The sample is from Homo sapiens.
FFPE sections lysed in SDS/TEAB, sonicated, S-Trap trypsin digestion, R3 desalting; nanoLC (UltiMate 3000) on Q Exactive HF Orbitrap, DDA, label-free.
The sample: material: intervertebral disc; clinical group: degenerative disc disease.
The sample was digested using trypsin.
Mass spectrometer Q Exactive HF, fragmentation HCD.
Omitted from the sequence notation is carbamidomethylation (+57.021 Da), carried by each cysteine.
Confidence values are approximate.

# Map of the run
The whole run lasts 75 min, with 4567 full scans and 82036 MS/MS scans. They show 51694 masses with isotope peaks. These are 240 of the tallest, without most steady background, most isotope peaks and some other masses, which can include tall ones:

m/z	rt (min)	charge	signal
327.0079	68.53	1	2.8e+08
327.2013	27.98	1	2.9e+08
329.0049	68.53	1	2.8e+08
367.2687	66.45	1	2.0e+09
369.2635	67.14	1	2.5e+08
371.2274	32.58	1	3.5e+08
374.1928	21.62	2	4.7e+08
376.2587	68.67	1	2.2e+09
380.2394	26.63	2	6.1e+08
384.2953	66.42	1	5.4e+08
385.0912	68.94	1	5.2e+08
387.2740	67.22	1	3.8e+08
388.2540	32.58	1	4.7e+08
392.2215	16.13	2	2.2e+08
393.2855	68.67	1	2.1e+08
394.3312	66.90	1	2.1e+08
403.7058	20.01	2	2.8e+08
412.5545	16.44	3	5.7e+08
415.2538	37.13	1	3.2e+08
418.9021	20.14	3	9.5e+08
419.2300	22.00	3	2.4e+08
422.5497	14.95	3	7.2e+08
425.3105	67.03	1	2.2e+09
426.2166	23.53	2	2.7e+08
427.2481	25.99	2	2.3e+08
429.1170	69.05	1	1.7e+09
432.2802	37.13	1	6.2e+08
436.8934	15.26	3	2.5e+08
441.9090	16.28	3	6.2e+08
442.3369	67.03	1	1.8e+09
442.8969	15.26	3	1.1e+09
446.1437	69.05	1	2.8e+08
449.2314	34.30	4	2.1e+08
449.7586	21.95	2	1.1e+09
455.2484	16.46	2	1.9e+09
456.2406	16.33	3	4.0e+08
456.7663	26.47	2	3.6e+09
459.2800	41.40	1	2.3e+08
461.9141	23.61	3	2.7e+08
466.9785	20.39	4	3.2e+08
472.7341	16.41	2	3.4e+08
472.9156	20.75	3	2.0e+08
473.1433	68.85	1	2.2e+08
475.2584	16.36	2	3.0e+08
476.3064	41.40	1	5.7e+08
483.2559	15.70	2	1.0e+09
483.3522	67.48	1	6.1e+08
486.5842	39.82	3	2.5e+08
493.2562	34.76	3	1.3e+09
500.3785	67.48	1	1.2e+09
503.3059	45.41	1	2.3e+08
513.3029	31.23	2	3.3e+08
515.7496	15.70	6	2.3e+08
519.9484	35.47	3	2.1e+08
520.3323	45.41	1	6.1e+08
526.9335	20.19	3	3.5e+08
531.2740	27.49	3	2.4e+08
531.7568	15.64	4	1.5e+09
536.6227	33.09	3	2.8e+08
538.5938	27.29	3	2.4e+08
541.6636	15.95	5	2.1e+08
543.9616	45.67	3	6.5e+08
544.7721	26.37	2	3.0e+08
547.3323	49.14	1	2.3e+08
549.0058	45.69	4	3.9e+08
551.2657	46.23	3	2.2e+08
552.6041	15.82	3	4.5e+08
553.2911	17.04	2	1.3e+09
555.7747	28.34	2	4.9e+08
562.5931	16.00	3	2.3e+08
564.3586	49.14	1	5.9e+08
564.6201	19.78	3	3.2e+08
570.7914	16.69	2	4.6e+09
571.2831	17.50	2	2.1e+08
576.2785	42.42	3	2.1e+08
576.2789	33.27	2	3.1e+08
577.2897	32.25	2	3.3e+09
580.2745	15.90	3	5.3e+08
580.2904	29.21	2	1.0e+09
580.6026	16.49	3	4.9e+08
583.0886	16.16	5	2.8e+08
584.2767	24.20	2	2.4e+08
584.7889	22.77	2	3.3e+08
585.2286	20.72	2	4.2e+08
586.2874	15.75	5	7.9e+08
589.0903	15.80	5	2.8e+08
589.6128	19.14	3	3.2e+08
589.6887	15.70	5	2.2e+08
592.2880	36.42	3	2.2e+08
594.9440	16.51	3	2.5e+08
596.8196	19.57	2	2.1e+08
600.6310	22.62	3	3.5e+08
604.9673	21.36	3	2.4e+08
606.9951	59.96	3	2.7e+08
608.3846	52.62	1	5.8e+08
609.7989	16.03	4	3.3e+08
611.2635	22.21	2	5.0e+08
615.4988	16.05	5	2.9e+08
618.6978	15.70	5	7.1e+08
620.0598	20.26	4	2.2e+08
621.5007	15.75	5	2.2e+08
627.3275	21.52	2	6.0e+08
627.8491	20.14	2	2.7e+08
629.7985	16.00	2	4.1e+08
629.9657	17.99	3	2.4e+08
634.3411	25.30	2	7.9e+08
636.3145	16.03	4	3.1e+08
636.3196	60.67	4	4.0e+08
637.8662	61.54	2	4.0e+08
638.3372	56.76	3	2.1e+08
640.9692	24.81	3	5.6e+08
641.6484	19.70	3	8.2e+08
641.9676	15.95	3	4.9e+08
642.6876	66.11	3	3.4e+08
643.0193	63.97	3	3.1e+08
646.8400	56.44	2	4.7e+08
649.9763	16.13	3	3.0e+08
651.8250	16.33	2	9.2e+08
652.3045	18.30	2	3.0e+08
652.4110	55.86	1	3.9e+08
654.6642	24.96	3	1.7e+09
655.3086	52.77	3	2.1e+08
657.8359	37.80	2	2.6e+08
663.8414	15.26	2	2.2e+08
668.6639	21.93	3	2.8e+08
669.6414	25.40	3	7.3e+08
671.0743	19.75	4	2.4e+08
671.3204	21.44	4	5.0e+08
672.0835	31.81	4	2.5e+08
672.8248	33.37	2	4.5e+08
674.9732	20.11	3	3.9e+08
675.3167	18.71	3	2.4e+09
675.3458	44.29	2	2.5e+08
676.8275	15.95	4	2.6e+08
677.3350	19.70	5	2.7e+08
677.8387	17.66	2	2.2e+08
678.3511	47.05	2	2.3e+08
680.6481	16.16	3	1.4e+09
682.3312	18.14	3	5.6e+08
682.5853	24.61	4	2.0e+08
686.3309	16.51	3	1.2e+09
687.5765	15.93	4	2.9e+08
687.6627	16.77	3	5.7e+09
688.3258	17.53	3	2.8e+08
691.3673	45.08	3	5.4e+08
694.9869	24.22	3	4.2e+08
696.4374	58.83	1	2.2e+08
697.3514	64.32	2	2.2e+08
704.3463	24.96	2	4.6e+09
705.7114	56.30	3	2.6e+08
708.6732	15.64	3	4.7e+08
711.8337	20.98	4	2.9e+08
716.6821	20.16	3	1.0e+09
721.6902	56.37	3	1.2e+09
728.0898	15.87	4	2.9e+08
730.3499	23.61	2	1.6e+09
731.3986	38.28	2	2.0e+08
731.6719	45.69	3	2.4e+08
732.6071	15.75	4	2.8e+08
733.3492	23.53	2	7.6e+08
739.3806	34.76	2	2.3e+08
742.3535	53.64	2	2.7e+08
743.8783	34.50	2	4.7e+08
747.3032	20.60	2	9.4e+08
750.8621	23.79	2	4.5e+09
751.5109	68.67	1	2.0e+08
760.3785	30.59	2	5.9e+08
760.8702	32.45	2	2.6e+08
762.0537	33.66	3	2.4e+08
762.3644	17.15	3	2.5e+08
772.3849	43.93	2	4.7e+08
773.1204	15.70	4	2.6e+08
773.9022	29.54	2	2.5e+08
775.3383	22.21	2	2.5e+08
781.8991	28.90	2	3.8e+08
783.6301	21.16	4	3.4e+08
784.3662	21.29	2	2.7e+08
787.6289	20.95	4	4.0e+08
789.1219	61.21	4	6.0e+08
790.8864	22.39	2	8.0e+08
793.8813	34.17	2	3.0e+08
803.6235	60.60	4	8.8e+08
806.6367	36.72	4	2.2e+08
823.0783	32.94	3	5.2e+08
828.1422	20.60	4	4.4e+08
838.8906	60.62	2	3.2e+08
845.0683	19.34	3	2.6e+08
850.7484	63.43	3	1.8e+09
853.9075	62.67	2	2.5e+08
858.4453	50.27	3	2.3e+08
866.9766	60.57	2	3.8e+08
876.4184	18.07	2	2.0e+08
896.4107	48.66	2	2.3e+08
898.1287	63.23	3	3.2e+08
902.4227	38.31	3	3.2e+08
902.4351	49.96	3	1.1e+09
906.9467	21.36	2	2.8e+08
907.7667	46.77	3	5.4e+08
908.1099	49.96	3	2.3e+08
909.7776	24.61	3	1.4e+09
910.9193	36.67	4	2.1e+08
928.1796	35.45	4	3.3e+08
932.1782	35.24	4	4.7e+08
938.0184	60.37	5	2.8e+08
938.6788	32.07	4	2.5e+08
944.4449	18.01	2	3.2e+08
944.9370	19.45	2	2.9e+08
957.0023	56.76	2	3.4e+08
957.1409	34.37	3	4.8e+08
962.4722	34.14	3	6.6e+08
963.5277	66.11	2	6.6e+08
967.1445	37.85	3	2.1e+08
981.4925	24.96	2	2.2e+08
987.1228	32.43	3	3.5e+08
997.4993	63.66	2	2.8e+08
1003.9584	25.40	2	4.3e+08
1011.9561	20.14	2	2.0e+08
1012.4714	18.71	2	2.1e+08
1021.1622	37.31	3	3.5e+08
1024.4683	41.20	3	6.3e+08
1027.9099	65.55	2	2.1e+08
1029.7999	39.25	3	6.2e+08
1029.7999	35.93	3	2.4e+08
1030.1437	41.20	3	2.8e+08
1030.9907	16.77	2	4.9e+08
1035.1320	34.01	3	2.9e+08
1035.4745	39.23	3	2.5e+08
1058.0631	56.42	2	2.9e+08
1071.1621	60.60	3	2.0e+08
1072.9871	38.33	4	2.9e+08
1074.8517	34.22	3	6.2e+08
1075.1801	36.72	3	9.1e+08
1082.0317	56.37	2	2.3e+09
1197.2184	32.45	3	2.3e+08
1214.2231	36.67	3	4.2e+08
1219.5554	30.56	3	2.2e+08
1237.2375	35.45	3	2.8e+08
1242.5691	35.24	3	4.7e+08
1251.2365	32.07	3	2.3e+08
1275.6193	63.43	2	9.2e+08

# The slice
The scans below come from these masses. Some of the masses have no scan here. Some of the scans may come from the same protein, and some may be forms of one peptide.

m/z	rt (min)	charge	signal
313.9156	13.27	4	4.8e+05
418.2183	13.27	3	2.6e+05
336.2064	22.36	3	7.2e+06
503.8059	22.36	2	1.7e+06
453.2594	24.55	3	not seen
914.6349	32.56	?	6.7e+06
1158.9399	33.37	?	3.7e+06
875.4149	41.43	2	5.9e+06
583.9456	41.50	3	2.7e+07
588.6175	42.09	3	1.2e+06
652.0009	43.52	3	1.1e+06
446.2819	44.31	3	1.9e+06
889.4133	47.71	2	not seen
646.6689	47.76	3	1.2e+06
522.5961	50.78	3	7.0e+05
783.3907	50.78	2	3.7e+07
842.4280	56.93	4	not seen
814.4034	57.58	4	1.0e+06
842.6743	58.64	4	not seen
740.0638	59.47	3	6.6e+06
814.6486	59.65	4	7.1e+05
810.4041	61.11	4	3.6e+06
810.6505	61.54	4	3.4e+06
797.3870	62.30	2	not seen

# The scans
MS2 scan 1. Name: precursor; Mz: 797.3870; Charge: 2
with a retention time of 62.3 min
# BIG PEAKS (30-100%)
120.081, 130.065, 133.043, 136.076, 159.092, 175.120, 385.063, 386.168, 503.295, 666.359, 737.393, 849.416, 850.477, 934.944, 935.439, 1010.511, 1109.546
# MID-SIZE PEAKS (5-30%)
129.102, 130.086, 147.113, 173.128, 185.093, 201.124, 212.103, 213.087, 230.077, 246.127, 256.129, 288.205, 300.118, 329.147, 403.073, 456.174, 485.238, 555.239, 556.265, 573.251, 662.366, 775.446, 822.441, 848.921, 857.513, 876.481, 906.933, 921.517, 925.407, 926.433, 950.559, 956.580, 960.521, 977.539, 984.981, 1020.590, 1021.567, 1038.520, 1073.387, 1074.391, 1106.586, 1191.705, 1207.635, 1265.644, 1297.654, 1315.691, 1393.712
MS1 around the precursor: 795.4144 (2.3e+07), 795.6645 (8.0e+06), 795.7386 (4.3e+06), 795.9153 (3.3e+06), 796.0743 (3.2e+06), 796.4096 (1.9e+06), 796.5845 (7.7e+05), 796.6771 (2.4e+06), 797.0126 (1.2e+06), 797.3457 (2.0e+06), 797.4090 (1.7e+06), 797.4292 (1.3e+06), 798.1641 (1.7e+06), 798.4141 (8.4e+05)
Proposed sequence: [+27.9949]-SNVGVALTFNCVER (prob. 90%)
From: Cartilage intermediate layer protein 1 (CILP, O75339)
Peak labels: 133.04 -> imm(C(cam)); 175.12 -> y1; 386.17 -> b4; 1109.55 -> y9; 120.08 -> imm(F); 1265.64 -> y11; 1038.52 -> y8; 329.15 -> b3; 230.08 -> b2; 556.27 -> b6; 485.24 -> b5

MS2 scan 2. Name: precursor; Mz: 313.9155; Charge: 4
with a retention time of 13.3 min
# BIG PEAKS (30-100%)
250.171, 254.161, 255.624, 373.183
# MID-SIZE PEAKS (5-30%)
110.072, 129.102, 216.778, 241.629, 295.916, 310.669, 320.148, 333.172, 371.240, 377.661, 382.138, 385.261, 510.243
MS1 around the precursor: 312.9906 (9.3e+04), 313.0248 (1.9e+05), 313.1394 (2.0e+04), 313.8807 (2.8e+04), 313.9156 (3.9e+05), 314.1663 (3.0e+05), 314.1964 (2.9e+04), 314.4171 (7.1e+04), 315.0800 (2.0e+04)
Proposed sequence: RTDHEDPRVK (prob. 90%)
From: Cartilage intermediate layer protein 1 (CILP, O75339)
Peak labels: 250.17 -> y4(2+); 373.18 -> b3; 255.62 -> b4(2+); 254.16 -> int PR; 377.66 -> b6(2+); 110.07 -> imm(H); 129.10 -> y1-H2O; 510.24 -> b4; 385.26 -> y3-NH3; 320.15 -> b5(2+); 382.14 -> int DHE

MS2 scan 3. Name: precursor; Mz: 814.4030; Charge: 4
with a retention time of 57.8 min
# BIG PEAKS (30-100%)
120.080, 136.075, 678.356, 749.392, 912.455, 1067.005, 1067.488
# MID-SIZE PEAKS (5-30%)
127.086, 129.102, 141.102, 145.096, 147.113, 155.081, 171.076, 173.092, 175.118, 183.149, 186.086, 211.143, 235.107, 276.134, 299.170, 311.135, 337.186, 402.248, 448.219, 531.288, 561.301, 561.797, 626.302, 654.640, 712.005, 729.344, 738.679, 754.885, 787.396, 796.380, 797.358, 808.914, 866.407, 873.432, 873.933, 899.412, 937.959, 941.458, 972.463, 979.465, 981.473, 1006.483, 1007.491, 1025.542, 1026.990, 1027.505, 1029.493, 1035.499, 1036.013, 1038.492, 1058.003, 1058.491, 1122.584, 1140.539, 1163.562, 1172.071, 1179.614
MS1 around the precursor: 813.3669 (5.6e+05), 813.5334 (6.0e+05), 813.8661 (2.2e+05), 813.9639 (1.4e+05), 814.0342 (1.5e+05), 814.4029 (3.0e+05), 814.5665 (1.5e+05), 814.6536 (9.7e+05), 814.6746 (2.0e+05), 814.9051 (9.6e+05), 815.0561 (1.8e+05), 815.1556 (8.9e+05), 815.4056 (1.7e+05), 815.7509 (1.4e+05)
Proposed sequence: TAFQISM[+15.9949]AKPRPNSAEESNGPIYAFENLR (prob. 99%)
From: Cartilage intermediate layer protein 1 (CILP, O75339)
Peak labels: 912.46 -> y7; 749.39 -> y6; 136.08 -> imm(Y); 678.36 -> y5; 1067.01 -> b20(2+); 120.08 -> imm(F); 183.15 -> int PI-CO; 173.09 -> b2; 1058.49 -> b20-NH3(2+); 937.96 -> b17(2+); 1025.54 -> y8; 145.10 -> a2; 1122.58 -> y9; 175.12 -> y1; 155.08 -> b2-H2O; 1038.49 -> b19(2+); 276.13 -> int FQ; 448.22 -> b4; 1172.07 -> b22(2+); 873.93 -> b16(2+) iso1; 561.80 -> y9(2+); 531.29 -> y4; 1058.00 -> b20-H2O(2+); 402.25 -> y3; 211.14 -> int PI; 1163.56 -> b22-NH3(2+); 873.43 -> b16(2+); 981.47 -> b18(2+); 1179.61 -> y10; 235.11 -> int YA; 561.30 -> b5; 808.91 -> b15(2+); 1027.51 -> b28(3+); 1029.49 -> b19-H2O(2+); 972.46 -> b18-H2O(2+); 866.41 -> b8

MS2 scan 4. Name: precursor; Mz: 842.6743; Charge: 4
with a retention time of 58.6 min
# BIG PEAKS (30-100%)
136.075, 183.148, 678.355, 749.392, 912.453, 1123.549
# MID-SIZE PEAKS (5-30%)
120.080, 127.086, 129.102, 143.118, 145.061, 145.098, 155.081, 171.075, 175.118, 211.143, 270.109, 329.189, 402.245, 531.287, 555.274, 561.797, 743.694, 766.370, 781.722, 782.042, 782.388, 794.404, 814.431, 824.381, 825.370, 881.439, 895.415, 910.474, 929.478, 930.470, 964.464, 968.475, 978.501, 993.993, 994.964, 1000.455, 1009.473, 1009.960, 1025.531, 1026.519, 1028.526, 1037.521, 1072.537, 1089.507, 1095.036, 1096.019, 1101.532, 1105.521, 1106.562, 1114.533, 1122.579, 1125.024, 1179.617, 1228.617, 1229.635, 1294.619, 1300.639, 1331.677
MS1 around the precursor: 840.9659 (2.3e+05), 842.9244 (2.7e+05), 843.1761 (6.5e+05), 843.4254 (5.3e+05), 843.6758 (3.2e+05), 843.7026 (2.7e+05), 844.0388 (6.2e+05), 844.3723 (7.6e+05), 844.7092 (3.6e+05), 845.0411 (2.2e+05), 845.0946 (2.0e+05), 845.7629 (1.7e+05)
Against scan 3, the neutral mass is about 113.09 Da heavier. Shared peaks include that scan's y4, y5, y6, y7, y8, y9, y9(2+) and y10. Shifted by that mass, divided by the ion's charge: scan 3's b19(2+) to 1095.04 (b20(2+) here), b20(2+) to 1123.55 (b21(2+) here), b22(2+) to 1228.62 (b23(2+) here).
Proposed sequence: KTAFQISMAKPRPNSAEESN[+0.9840]GPIYAFENLR (prob. 90%)
From: Cartilage intermediate layer protein 1 (CILP, O75339)
Peak labels: 912.45 -> y7; 749.39 -> y6; 136.08 -> imm(Y); 678.36 -> y5; 1123.55 -> b21(2+); 183.15 -> int PI-CO; 120.08 -> imm(F); 561.80 -> y9(2+); 1114.53 -> b21-H2O(2+); 1122.58 -> y9; 1037.52 -> b19(2+); 531.29 -> y4; 1025.53 -> y8; 993.99 -> b18(2+); 155.08 -> int GP; 175.12 -> y1; 211.14 -> int PI; 402.25 -> y3; 978.50 -> b9; 781.72 -> b22(3+); 1095.04 -> b20(2+); 127.09 -> int GP-CO; 1228.62 -> b23(2+); 929.48 -> b17(2+); 1294.62 -> y11; 1179.62 -> y10; 895.42 -> y7-NH3; 1028.53 -> b19-H2O(2+); 270.11 -> int N[+0.9840]GP

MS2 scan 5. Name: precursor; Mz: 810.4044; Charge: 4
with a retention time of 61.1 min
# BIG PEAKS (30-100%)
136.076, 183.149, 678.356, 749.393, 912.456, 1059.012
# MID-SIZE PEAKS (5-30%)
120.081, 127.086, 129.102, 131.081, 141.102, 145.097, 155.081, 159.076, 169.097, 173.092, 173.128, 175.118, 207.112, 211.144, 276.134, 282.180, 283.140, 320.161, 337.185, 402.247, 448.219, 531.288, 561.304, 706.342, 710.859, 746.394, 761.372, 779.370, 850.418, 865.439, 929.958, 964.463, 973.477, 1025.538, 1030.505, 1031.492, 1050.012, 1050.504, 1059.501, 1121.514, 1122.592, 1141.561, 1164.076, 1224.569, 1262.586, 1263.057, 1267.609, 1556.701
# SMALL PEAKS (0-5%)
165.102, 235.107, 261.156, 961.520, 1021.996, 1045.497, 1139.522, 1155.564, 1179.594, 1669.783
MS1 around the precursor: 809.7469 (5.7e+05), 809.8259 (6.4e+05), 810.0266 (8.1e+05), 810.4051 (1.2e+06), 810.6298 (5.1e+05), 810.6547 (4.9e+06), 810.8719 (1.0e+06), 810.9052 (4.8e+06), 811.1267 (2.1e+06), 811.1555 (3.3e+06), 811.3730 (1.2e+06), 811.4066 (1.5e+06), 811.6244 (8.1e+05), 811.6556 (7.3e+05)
Compared with scan 3, this peptide measures about 15.99 Da lighter. Recurring here: that scan's y1, y3, y4, y5, y6, y7, y8 and y9. Shifted by that mass, divided by the ion's charge: scan 3's b8 to 850.42, b16(2+) to 865.44, b17(2+) to 929.96, b18(2+) to 973.48, b19(2+) to 1030.51.
Proposed sequence: TAFQISMAKPRPNSAEESNGPIYAFENLR (prob. 99%)
From: Cartilage intermediate layer protein 1 (CILP, O75339)
Peak labels: 136.08 -> imm(Y); 912.46 -> y7; 749.39 -> y6; 678.36 -> y5; 1059.01 -> b20(2+); 183.15 -> int PI-CO; 120.08 -> imm(F); 531.29 -> y4; 276.13 -> int FQ; 173.09 -> b2; 1122.59 -> y9; 1050.50 -> b20-NH3(2+); 1025.54 -> y8; 448.22 -> b4; 145.10 -> a2; 929.96 -> b17(2+); 973.48 -> b18(2+); 175.12 -> y1; 964.46 -> b18-H2O(2+); 155.08 -> b2-H2O; 402.25 -> y3; 211.14 -> int PI; 1030.51 -> b19(2+); 1050.01 -> b20-H2O(2+); 1164.08 -> b22(2+); 320.16 -> b3; 865.44 -> b16(2+); 561.30 -> b5; 779.37 -> b7; 761.37 -> b7-H2O; 706.34 -> b20(3+); 131.08 -> int SA-CO; 207.11 -> int YA-CO; 159.08 -> int SA; 850.42 -> b8; 235.11 -> int YA; 1155.56 -> b22-NH3(2+); 1022.00 -> b19-NH3(2+)

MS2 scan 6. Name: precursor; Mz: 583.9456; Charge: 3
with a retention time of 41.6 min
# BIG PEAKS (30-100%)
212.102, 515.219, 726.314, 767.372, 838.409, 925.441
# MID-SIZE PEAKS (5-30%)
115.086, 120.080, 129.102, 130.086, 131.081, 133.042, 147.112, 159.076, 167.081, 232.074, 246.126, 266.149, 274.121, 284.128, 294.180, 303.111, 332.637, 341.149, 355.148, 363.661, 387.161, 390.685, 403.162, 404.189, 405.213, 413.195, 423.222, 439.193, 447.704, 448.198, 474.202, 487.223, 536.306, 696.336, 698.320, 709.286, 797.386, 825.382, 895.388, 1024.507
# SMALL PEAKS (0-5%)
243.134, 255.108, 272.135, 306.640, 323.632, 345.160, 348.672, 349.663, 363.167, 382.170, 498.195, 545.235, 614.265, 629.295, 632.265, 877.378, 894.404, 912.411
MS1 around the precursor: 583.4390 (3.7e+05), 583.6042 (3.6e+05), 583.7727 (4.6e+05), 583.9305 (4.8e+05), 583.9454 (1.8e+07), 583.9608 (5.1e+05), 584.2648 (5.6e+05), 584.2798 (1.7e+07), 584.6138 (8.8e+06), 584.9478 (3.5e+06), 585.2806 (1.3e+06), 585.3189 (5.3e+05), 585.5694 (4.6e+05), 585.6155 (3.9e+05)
Proposed sequence: DRDQPNVSAACLEFK (prob. 99%)
From: Cartilage intermediate layer protein 1 (CILP, O75339)
Peak labels: 515.22 -> b4; 726.31 -> b6; 925.44 -> y8; 767.37 -> y6; 838.41 -> y7; 212.10 -> int PN; 294.18 -> y2; 696.34 -> y5; 797.39 -> a7; 363.66 -> b6(2+); 387.16 -> b3; 413.20 -> b7(2+); 536.31 -> y4; 448.20 -> b8-NH3(2+); 825.38 -> b7; 405.21 -> y3-H2O; 487.22 -> a4; 133.04 -> imm(C(cam)); 129.10 -> y1-H2O; 698.32 -> a6; 403.16 -> int CLE; 131.08 -> int SA-CO; 147.11 -> y1; 423.22 -> y3; 1024.51 -> y9; 303.11 -> int AAC; 232.07 -> int AC; 404.19 -> b7-H2O(2+); 159.08 -> int SA; 246.13 -> int CL-CO; 130.09 -> y1-NH3; 274.12 -> int CL; 355.15 -> b6-NH3(2+); 447.70 -> b8-H2O(2+); 474.20 -> int ACLE; 895.39 -> b8-NH3; 120.08 -> imm(F); 709.29 -> b6-NH3; 498.20 -> b4-NH3; 894.40 -> b8-H2O; 345.16 -> int ACL; 243.13 -> int LE; 306.64 -> b5(2+); 912.41 -> b8; 348.67 -> y5(2+); 255.11 -> b2-NH3; 272.14 -> b2

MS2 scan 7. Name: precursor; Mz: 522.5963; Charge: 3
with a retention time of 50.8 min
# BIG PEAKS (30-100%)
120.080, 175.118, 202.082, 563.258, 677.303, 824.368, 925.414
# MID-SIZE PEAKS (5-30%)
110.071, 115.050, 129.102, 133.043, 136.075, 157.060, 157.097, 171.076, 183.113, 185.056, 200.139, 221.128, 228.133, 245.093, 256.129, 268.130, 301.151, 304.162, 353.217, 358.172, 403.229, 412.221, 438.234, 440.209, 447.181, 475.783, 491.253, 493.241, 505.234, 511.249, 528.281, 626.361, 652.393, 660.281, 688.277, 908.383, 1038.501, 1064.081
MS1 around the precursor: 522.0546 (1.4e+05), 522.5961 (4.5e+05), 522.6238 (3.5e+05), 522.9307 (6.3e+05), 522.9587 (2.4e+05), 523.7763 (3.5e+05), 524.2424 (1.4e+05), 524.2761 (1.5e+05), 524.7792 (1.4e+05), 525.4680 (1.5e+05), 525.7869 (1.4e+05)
Relative to scan 1, the neutral mass is about 27.99 Da lighter. The peaks in common include that scan's y1 and y8. Moved by the same mass: scan 1's b2 to 202.08, b3 to 301.15, b4 to 358.17, b6 to 528.28.
Proposed sequence: SNVGVALTFNCVER (prob. 99%)
From: Cartilage intermediate layer protein 1 (CILP, O75339)
Peak labels: 120.08 -> imm(F); 677.30 -> y5; 202.08 -> b2; 824.37 -> y6; 925.41 -> y7; 175.12 -> y1; 563.26 -> y4; 228.13 -> int GVA; 129.10 -> int VG-CO; 403.23 -> y3; 660.28 -> y5-NH3; 304.16 -> y2; 157.10 -> int VG; 185.06 -> b2-NH3; 511.25 -> b6-NH3; 528.28 -> b6; 440.21 -> b5-NH3; 133.04 -> imm(C(cam)); 908.38 -> y7-NH3; 1038.50 -> y8; 358.17 -> b4; 301.15 -> b3

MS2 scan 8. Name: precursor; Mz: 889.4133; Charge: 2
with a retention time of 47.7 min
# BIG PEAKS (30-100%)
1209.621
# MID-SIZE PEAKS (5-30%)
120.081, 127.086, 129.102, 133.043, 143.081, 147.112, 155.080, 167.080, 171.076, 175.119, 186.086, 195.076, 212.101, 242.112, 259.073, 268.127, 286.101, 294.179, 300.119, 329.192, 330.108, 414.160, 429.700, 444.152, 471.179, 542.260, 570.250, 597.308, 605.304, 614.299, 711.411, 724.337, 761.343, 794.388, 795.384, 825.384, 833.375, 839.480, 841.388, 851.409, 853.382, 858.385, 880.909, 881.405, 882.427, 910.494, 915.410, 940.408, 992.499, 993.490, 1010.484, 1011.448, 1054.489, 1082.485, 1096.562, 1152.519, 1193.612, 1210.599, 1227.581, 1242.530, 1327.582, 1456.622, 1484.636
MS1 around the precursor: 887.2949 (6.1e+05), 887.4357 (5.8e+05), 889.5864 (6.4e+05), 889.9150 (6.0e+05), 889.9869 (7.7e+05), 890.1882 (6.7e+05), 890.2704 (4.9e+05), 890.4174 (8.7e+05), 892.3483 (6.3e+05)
Proposed sequence: DRDQPNVS[+27.9949]AACLEFK (prob. 15%) or [+27.9949]-DRDQPNVSAACLEFK (prob. 10%)
The fragments leave the site open.
From: Cartilage intermediate layer protein 1 (CILP, O75339), if the peptide is right
Peak labels under the best match: 120.08 -> imm(F); 1484.64 -> b13; 129.10 -> y1-H2O; 1082.49 -> b10; 294.18 -> y2; 1011.45 -> b9; 881.41 -> p-NH3(2+) iso1; 1242.53 -> b11; 147.11 -> y1; 825.38 -> b7; 940.41 -> b8; 880.91 -> p-NH3(2+); 1054.49 -> a10; 133.04 -> imm(C(cam))

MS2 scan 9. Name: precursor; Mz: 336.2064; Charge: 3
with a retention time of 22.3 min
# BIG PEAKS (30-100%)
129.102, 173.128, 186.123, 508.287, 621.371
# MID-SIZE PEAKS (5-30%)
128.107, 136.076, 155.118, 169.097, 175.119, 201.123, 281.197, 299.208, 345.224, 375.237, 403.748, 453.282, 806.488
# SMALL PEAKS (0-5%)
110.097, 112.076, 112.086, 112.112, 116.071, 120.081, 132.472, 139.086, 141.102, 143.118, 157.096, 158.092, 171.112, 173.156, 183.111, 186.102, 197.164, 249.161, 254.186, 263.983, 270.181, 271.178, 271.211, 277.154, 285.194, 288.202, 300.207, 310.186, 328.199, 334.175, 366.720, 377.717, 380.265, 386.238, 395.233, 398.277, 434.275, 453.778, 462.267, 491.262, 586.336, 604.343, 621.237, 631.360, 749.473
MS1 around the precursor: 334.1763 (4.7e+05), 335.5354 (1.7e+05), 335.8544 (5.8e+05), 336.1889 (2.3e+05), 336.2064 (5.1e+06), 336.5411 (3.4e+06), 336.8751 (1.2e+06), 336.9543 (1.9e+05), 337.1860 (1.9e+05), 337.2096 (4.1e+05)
Proposed sequence: TVGKLYGIR (prob. 99%)
From: Cartilage intermediate layer protein 1 (CILP, O75339)
Peak labels: 129.10 -> int VG-CO; 173.13 -> a2; 621.37 -> y5; 508.29 -> y4; 186.12 -> int GK; 345.22 -> y3; 175.12 -> y1; 403.75 -> y7(2+); 299.21 -> int GKL; 136.08 -> imm(Y); 806.49 -> y7; 375.24 -> y6(2+); 201.12 -> b2; 453.28 -> y8(2+); 491.26 -> y4-NH3; 158.09 -> y1-NH3; 328.20 -> y3-NH3; 749.47 -> y6; 249.16 -> int LY-CO; 143.12 -> int GI-CO; 604.34 -> y5-NH3; 398.28 -> int VGKL; 288.20 -> y2; 285.19 -> int VGK; 366.72 -> y6-NH3(2+); 171.11 -> int GI; 334.18 -> int LYG; 271.18 -> y2-NH3; 183.11 -> b2-H2O; 157.10 -> int VG; 395.23 -> y7-NH3(2+); 277.15 -> int LY; 386.24 -> b4; 112.09 -> imm(R-NH3)

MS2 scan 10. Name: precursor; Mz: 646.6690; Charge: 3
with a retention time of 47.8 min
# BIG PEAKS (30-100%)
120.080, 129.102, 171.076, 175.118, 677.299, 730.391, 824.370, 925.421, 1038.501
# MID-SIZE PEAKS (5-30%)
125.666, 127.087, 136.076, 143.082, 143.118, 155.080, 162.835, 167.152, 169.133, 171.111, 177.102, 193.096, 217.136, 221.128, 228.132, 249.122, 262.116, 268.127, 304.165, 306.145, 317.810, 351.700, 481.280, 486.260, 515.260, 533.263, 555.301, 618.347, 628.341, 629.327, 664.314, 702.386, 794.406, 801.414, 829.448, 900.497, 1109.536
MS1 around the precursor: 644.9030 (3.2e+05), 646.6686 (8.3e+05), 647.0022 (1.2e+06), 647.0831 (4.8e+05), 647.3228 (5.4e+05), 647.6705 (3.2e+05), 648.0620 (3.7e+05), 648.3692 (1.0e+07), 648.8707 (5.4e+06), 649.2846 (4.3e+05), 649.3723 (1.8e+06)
Relative to scan 7, the neutral mass is about 372.22 Da heavier. The peaks in common include scan 7's y1, y2, y5, y6, y7 and y8. Moved by the same mass: that scan's b4 to 730.39 (b7 here), b6 to 900.50 (b9 here).
Proposed sequence: IMKSNVGVALTFNCVER (prob. 99%)
From: Cartilage intermediate layer protein 1 (CILP, O75339)
Peak labels: 925.42 -> y7; 120.08 -> imm(F); 824.37 -> y6; 677.30 -> y5; 175.12 -> y1; 730.39 -> b7; 1038.50 -> y8; 143.12 -> int VA-CO; 900.50 -> b9; 1109.54 -> y9; 217.14 -> a2; 262.12 -> int FN; 221.13 -> int TF-CO; 228.13 -> int GVA; 829.45 -> b8; 171.11 -> int VA; 304.17 -> y2; 249.12 -> int TF

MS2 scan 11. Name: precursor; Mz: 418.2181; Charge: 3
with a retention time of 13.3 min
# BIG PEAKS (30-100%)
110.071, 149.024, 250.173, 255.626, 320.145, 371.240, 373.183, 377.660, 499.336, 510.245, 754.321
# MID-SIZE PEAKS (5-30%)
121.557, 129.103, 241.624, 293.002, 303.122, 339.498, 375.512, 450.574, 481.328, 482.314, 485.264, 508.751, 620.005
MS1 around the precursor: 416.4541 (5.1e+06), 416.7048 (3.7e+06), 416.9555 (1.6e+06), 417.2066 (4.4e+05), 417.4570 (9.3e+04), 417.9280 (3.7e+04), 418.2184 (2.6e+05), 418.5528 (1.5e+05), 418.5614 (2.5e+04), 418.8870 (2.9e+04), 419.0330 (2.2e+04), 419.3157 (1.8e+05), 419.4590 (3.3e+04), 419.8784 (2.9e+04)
The same neutral mass as scan 2, in a different charge state and at about the same time. The peaks in common include that scan's b3, b4, b4(2+), b5(2+), b6(2+) and y4(2+).
Proposed sequence: RTDHEDPRVK (prob. 90%)
From: Cartilage intermediate layer protein 1 (CILP, O75339)
Peak labels: 377.66 -> b6(2+); 499.34 -> y4; 110.07 -> imm(H); 373.18 -> b3; 250.17 -> y4(2+); 255.63 -> b4(2+); 320.15 -> b5(2+); 754.32 -> b6; 510.25 -> b4; 481.33 -> y4-H2O; 129.10 -> y1-H2O; 482.31 -> y4-NH3

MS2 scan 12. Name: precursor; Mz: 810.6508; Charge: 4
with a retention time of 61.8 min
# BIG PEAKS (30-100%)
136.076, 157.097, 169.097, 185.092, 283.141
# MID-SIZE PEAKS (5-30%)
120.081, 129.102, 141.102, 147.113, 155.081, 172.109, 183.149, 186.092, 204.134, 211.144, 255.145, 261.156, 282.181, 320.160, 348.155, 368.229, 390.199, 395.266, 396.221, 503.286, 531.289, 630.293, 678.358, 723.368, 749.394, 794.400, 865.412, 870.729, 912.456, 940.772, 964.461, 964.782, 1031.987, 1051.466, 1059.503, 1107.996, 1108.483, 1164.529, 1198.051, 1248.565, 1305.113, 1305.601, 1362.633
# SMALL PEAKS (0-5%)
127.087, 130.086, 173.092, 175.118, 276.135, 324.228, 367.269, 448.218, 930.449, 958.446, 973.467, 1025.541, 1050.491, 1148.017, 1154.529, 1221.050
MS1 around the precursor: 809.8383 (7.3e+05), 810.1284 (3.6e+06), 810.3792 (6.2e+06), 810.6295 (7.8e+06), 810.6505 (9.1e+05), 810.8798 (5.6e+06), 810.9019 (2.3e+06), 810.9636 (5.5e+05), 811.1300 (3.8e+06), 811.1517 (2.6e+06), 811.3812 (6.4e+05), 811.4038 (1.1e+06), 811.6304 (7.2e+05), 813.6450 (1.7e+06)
Compared with scan 5, the neutral mass is about 0.99 Da heavier. Recurring here: scan 5's b4, b18(2+), y1, y4, y5, y6, y7 and y8. Moved by the same mass, divided by the ion's charge: scan 5's b20(2+) to 1059.50.
Proposed sequence: TAFQISMAKPRPNSAEESN[+0.9840]GPIYAFENLR (prob. 50%) or TAFQISMAKPRPN[+0.9840]SAEESNGPIYAFENLR (prob. 30%)
The fragments leave the site open.
From: Cartilage intermediate layer protein 1 (CILP, O75339), if the peptide is right
Peak labels under the best match: 136.08 -> imm(Y); 912.46 -> y7; 749.39 -> y6; 678.36 -> y5; 120.08 -> imm(F); 348.16 -> int AFE; 1059.50 -> b20(2+); 964.46 -> b18-H2O(2+); 320.16 -> b3; 155.08 -> b2-H2O; 531.29 -> y4; 175.12 -> y1; 448.22 -> b4; 173.09 -> b2; 1025.54 -> y8; 1050.49 -> b20-H2O(2+); 973.47 -> b18(2+)

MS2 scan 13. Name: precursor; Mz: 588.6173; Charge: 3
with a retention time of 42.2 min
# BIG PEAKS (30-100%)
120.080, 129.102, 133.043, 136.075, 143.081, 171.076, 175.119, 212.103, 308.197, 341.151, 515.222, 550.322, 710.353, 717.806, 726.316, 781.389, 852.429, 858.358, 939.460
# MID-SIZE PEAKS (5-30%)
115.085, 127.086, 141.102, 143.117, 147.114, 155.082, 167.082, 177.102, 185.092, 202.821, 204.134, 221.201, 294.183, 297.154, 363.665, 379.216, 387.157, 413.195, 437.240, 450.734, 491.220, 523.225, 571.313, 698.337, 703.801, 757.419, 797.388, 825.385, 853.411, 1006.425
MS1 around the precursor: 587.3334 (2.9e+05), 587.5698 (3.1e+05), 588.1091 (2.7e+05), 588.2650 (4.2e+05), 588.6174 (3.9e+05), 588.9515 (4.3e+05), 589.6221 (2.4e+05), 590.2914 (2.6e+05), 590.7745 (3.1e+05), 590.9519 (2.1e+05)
Against scan 6, the neutral mass is about 14.02 Da heavier. Shared peaks include that scan's b3, b4, b6, b6(2+), b7, b7(2+), y1 and y2. Shifted by that mass: scan 6's y3 to 437.24, y4 to 550.32, y5 to 710.35, y6 to 781.39, y7 to 852.43.
Proposed sequence: DRDQPNVSAACLE[+14.0157]FK (prob. 75%) or DRDQPNVSAACLEFK[+14.0157] (prob. 5%)
The fragments leave the site open.
From: Cartilage intermediate layer protein 1 (CILP, O75339)
Peak labels under the best match: 120.08 -> imm(F); 939.46 -> y8; 515.22 -> b4; 726.32 -> b6; 129.10 -> y1-H2O; 710.35 -> y5; 852.43 -> y7; 781.39 -> y6; 212.10 -> int PN; 143.08 -> int AA; 550.32 -> y4; 133.04 -> imm(C(cam)); 825.39 -> b7; 797.39 -> a7; 363.67 -> b6(2+); 387.16 -> b3; 413.20 -> b7(2+); 294.18 -> y2; 437.24 -> y3; 147.11 -> y1; 115.09 -> int AA-CO

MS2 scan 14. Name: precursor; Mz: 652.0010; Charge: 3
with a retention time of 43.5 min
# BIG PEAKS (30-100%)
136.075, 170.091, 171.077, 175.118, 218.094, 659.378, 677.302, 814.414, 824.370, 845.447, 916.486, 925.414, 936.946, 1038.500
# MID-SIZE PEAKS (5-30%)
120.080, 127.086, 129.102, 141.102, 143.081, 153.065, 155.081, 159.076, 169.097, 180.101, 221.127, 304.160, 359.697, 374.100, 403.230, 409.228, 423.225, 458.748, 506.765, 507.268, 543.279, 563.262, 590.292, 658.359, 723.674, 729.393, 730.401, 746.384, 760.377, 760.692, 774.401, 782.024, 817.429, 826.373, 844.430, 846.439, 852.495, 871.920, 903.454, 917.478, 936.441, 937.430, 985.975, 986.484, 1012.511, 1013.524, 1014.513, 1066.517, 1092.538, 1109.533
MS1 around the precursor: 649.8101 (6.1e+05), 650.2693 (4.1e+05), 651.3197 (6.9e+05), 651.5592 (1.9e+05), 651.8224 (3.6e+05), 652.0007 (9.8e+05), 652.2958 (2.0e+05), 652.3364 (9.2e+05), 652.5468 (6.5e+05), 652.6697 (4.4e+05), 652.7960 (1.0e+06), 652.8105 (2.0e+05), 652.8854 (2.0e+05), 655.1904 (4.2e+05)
Relative to scan 10, the neutral mass is about 16.00 Da heavier. Recurring here: that scan's y1, y2, y5, y6, y7, y8 and y9. Moved by the same mass: that scan's b7 to 746.38, b8 to 845.45, b9 to 916.49.
Proposed sequence: IM[+15.9949]KSNVGVALTFNCVER (prob. 99%)
From: Cartilage intermediate layer protein 1 (CILP, O75339)
Peak labels: 925.41 -> y7; 824.37 -> y6; 175.12 -> y1; 677.30 -> y5; 1038.50 -> y8; 845.45 -> b8; 916.49 -> b9; 1109.53 -> y9; 120.08 -> imm(F); 746.38 -> b7; 563.26 -> y4; 590.29 -> b5; 403.23 -> y3; 458.75 -> b9(2+); 304.16 -> y2; 852.50 -> b9-CH4SO; 423.23 -> b8(2+)

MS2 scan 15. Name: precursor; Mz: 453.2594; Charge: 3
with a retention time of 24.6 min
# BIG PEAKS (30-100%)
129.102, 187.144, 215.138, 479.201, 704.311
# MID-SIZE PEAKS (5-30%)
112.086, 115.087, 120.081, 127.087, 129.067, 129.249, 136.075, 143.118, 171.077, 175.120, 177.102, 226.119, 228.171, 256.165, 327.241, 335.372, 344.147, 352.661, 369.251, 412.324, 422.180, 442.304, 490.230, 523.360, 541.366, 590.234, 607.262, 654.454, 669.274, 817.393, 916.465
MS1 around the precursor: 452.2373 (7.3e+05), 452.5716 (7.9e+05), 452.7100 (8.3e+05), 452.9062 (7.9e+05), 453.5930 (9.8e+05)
Proposed sequence: TLVKVIPQGSCR (prob. 99%)
From: Cartilage intermediate layer protein 1 (CILP, O75339)
Peak labels: 187.14 -> a2; 479.20 -> y4; 704.31 -> y6; 215.14 -> b2; 352.66 -> y6(2+); 228.17 -> int VK; 654.45 -> b6; 916.47 -> y8; 607.26 -> y5; 590.23 -> y5-NH3; 541.37 -> b5; 344.15 -> y6-NH3(2+); 327.24 -> int VKV; 175.12 -> y1; 523.36 -> b5-H2O; 817.39 -> y7; 442.30 -> b4; 226.12 -> int PQ; 422.18 -> y3; 112.09 -> imm(R-NH3)

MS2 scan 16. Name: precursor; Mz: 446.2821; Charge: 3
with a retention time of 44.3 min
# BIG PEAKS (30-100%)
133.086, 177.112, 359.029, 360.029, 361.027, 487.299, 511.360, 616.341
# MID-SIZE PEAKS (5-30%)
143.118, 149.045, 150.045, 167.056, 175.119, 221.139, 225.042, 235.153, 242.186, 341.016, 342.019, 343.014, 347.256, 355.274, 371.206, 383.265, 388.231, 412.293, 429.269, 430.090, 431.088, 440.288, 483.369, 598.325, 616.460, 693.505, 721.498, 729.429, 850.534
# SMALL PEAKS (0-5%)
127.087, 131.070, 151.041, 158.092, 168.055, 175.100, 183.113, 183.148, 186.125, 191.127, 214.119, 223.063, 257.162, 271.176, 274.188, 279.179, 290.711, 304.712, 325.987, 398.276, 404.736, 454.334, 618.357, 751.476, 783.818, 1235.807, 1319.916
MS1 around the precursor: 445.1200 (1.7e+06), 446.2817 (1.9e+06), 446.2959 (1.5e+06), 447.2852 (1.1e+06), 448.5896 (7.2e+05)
Proposed sequence: VK[+14.0157]IVGPLEVNVR (prob. 90%)
From: Cartilage intermediate layer protein 1 (CILP, O75339)
Peak labels: 511.36 -> b5; 616.34 -> y5; 487.30 -> y4; 388.23 -> y3; 175.12 -> y1; 729.43 -> y6; 598.33 -> y5-H2O; 721.50 -> b7; 850.53 -> b8; 412.29 -> int K[+14.0157]IVG; 242.19 -> b2; 371.21 -> y3-NH3; 693.51 -> a7; 483.37 -> a5; 355.27 -> b3; 274.19 -> y2; 304.71 -> b6(2+); 257.16 -> y2-NH3; 404.74 -> y7-H2O(2+); 454.33 -> b4; 158.09 -> y1-NH3

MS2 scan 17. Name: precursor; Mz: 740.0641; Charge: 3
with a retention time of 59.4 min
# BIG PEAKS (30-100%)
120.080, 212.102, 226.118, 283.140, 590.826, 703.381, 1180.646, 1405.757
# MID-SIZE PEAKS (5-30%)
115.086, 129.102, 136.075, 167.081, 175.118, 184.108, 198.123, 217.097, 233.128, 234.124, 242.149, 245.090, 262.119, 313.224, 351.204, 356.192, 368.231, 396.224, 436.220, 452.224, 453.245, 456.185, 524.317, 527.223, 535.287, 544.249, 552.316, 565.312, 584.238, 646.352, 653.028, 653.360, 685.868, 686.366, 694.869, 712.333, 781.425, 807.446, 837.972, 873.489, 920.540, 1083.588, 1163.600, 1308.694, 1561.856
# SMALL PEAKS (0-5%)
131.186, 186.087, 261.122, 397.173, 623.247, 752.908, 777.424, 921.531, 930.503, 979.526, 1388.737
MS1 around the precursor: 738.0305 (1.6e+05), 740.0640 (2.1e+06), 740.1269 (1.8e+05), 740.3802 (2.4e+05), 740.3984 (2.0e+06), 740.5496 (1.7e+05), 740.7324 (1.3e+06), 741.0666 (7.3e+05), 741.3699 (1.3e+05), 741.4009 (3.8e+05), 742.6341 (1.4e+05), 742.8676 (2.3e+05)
Proposed sequence: FNPNAIGVPQPYLNKLNYR (prob. 99%)
From: Cartilage intermediate layer protein 1 (CILP, O75339)
Peak labels: 1180.65 -> y9; 1405.76 -> y11; 703.38 -> y11(2+); 120.08 -> imm(F); 283.14 -> int PNA; 226.12 -> int PQ; 590.83 -> y9(2+); 212.10 -> int NP; 262.12 -> b2; 781.43 -> y13(2+); 920.54 -> y7; 807.45 -> y6; 198.12 -> int PQ-CO; 552.32 -> int PNAIGV; 396.22 -> int PNAI; 837.97 -> y14(2+); 245.09 -> b2-NH3; 453.25 -> int PNAIG; 184.11 -> int NP-CO; 565.31 -> y4; 646.35 -> y10-NH3(2+); 1083.59 -> y8; 653.36 -> y17(3+) iso1; 242.15 -> int AIG; 1561.86 -> y13; 1308.69 -> y10; 456.19 -> b4-NH3; 527.22 -> b5-NH3; 233.13 -> int PY-CO; 873.49 -> y15(2+); 234.12 -> a2; 356.19 -> int NAIG; 544.25 -> b5; 136.08 -> imm(Y); 694.87 -> y11-NH3(2+); 653.03 -> y17(3+); 452.22 -> y3; 175.12 -> y1; 1163.60 -> y9-NH3; 752.91 -> y12(2+); 930.50 -> y16(2+); 186.09 -> int NA; 261.12 -> int PY; 1388.74 -> y11-NH3

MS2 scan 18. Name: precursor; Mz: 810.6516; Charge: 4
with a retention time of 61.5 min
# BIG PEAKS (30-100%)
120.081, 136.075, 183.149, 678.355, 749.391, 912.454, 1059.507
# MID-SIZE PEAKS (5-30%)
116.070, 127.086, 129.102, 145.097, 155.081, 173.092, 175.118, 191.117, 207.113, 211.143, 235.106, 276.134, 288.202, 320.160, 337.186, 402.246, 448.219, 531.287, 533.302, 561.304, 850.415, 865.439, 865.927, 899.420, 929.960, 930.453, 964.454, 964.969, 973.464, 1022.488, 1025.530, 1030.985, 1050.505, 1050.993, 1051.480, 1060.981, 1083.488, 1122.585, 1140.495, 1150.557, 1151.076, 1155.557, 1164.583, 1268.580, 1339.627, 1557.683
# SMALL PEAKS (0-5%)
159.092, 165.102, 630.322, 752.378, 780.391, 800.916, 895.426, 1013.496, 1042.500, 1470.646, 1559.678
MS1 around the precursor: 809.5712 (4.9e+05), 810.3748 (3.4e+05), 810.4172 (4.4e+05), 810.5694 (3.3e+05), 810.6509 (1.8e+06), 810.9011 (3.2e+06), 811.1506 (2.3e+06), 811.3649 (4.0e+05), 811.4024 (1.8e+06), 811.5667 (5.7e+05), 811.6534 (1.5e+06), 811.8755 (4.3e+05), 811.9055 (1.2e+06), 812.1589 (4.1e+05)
Against scan 5, the neutral mass is about 0.99 Da heavier. Shared peaks include that scan's y1, y3, y4, y5, y6, y7, y8 and y9. Shifted by that mass, divided by the ion's charge: that scan's b19(2+) to 1030.99, b20(2+) to 1059.51, b22(2+) to 1164.58.
Proposed sequence: TAFQISMAKPRPNSAEESN[+0.9840]GPIYAFENLR (prob. 90%)
From: Cartilage intermediate layer protein 1 (CILP, O75339)
Peak labels: 912.45 -> y7; 749.39 -> y6; 136.08 -> imm(Y); 678.36 -> y5; 1059.51 -> b20(2+); 183.15 -> int PI-CO; 120.08 -> imm(F); 531.29 -> y4; 276.13 -> int FQ; 448.22 -> b4; 173.09 -> b2; 145.10 -> a2; 175.12 -> y1; 1025.53 -> y8; 930.45 -> b17(2+) iso1; 402.25 -> y3; 1030.99 -> b19(2+); 1050.51 -> b20-H2O(2+); 561.30 -> b5; 973.46 -> b18(2+); 865.44 -> b16(2+); 929.96 -> b17(2+); 207.11 -> int YA-CO; 1050.99 -> b20-NH3(2+); 1164.58 -> b22(2+); 211.14 -> int PI; 1122.59 -> y9; 320.16 -> b3; 155.08 -> b2-H2O; 964.45 -> b18-H2O(2+); 235.11 -> int YA; 899.42 -> y16(2+); 964.97 -> b18-NH3(2+); 1022.49 -> b28(3+); 288.20 -> y2; 850.42 -> b8; 1155.56 -> b22-H2O(2+); 895.43 -> y7-NH3; 630.32 -> b6-H2O; 800.92 -> b15(2+)

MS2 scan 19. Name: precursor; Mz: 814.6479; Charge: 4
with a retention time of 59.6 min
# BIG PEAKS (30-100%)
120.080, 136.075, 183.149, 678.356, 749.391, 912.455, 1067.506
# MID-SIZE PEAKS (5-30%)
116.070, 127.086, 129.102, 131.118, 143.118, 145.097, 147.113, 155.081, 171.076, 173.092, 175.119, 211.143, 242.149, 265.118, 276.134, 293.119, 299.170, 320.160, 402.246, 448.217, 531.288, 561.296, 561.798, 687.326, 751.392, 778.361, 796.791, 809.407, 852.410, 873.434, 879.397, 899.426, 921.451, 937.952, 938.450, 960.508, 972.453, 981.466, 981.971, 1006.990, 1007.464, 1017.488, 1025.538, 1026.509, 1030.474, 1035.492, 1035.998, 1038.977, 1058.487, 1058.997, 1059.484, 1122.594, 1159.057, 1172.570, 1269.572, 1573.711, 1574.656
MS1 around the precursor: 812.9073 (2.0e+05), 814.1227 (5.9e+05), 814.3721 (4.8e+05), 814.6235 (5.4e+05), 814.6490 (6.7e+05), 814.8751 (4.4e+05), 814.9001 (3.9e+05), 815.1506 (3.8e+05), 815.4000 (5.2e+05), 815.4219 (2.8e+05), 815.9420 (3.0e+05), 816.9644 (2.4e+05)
Proposed sequence: TAFQISM[+15.9949]AKPRPNSAEESN[+0.9840]GPIYAFENLR (prob. 30%) or TAFQISMAKP[+15.9949]RPNSAEESN[+0.9840]GPIYAFENLR (prob. 25%) or TAFQISMAKPRP[+15.9949]NSAEESN[+0.9840]GPIYAFENLR (prob. 25%) or TAFQISM[+15.9949]AKPRPN[+0.9840]SAEESNGPIYAFENLR (prob. 10%)
The fragments leave the site open.
From: Cartilage intermediate layer protein 1 (CILP, O75339)
Peak labels under the best match: 912.46 -> y7; 749.39 -> y6; 136.08 -> imm(Y); 678.36 -> y5; 183.15 -> int PI-CO; 1067.51 -> b20(2+); 120.08 -> imm(F); 531.29 -> y4; 175.12 -> y1; 145.10 -> a2; 173.09 -> b2; 448.22 -> b4; 276.13 -> int FQ; 981.97 -> b18(2+) iso1; 1059.00 -> b20-NH3(2+); 402.25 -> y3; 561.80 -> y9(2+); 211.14 -> int PI; 938.45 -> b17(2+) iso1; 242.15 -> int QI; 1172.57 -> b22(2+); 1122.59 -> y9; 1025.54 -> y8; 981.47 -> b18(2+); 873.43 -> b16(2+); 320.16 -> b3; 155.08 -> b2-H2O; 1058.49 -> b20-H2O(2+); 561.30 -> b5; 937.95 -> b17(2+); 1030.47 -> b19-NH3(2+); 1038.98 -> b19(2+); 899.43 -> y16(2+); 972.45 -> b18-H2O(2+)

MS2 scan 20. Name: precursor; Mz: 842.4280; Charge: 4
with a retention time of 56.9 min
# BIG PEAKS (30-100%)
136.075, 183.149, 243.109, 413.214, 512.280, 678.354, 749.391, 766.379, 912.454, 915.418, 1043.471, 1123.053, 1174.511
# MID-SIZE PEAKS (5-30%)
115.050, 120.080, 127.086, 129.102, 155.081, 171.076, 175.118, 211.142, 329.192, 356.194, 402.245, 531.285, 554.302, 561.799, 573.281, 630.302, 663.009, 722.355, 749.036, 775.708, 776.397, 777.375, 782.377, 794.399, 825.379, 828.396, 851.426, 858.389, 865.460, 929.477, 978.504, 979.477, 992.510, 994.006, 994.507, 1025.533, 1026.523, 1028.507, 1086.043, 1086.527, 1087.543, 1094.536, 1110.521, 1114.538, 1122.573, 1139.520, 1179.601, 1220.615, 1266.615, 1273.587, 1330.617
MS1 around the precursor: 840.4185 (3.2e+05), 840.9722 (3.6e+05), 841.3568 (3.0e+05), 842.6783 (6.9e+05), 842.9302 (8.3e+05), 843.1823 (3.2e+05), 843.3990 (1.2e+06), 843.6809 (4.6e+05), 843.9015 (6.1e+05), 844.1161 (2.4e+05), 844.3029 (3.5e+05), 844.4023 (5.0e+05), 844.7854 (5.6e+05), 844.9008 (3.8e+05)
Compared with scan 4, this peptide measures about 0.99 Da lighter. The peaks in common include that scan's y3, y4, y5, y6, y7, y8, y9(2+) and y10. Shifted by that mass, divided by the ion's charge: that scan's b20(2+) to 1094.54, b21(2+) to 1123.05.
Proposed sequence: KTAFQISMAKPRPNSAEESNGPIYAFENLR (prob. 90%)
From: Cartilage intermediate layer protein 1 (CILP, O75339)
Peak labels: 912.45 -> y7; 749.39 -> y6; 678.35 -> y5; 136.08 -> imm(Y); 1123.05 -> b21(2+); 120.08 -> imm(F); 531.29 -> y4; 175.12 -> y1; 1025.53 -> y8; 994.51 -> b18(2+) iso1; 749.04 -> b21(3+); 1028.51 -> b19-H2O(2+); 1094.54 -> b20(2+); 1179.60 -> y10; 994.01 -> b18(2+); 929.48 -> b17(2+); 978.50 -> b9; 1114.54 -> b21-NH3(2+); 663.01 -> b18(3+); 561.80 -> y9(2+); 402.25 -> y3

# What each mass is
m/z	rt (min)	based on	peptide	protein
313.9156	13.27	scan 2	RTDHEDPRVK	CILP
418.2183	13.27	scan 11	RTDHEDPRVK	CILP
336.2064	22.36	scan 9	TVGKLYGIR	CILP
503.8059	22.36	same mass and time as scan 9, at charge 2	TVGKLYGIR	CILP
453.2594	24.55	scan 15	TLVKVIPQGSCR	CILP
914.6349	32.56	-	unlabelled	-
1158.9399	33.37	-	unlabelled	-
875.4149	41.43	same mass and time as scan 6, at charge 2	DRDQPNVSAACLEFK	CILP
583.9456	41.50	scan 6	DRDQPNVSAACLEFK	CILP
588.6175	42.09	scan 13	DRDQPNVSAACLE[+14.0157]FK (site uncertain)	CILP
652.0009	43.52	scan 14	IM[+15.9949]KSNVGVALTFNCVER	CILP
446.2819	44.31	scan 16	VK[+14.0157]IVGPLEVNVR	CILP
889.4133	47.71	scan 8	DRDQPNVS[+27.9949]AACLEFK (only a guess)	CILP, if the peptide is right
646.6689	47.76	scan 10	IMKSNVGVALTFNCVER	CILP
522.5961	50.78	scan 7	SNVGVALTFNCVER	CILP
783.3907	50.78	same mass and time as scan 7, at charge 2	SNVGVALTFNCVER	CILP
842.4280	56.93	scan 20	KTAFQISMAKPRPNSAEESNGPIYAFENLR	CILP
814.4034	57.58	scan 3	TAFQISM[+15.9949]AKPRPNSAEESNGPIYAFENLR	CILP
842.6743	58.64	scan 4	KTAFQISMAKPRPNSAEESN[+0.9840]GPIYAFENLR	CILP
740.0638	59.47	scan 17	FNPNAIGVPQPYLNKLNYR	CILP
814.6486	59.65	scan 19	TAFQISM[+15.9949]AKPRPNSAEESN[+0.9840]GPIYAFENLR (site uncertain)	CILP
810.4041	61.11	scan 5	TAFQISMAKPRPNSAEESNGPIYAFENLR	CILP
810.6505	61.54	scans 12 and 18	TAFQISMAKPRPNSAEESN[+0.9840]GPIYAFENLR	CILP
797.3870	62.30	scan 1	[+27.9949]-SNVGVALTFNCVER	CILP

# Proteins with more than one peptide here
- Scans 1, 2, 3, 4, 5, 6, 7, 9, 10, 11, 13, 14, 15, 16, 17, 18, 19 and 20: 10 peptides of Cartilage intermediate layer protein 1 (CILP, O75339). These scans cover residues 842-900, 958-969, 980-988, 995-1009, 1023-1034 and 1106-1122 of its 1184 residues. Scans 8 and 12 may belong here too.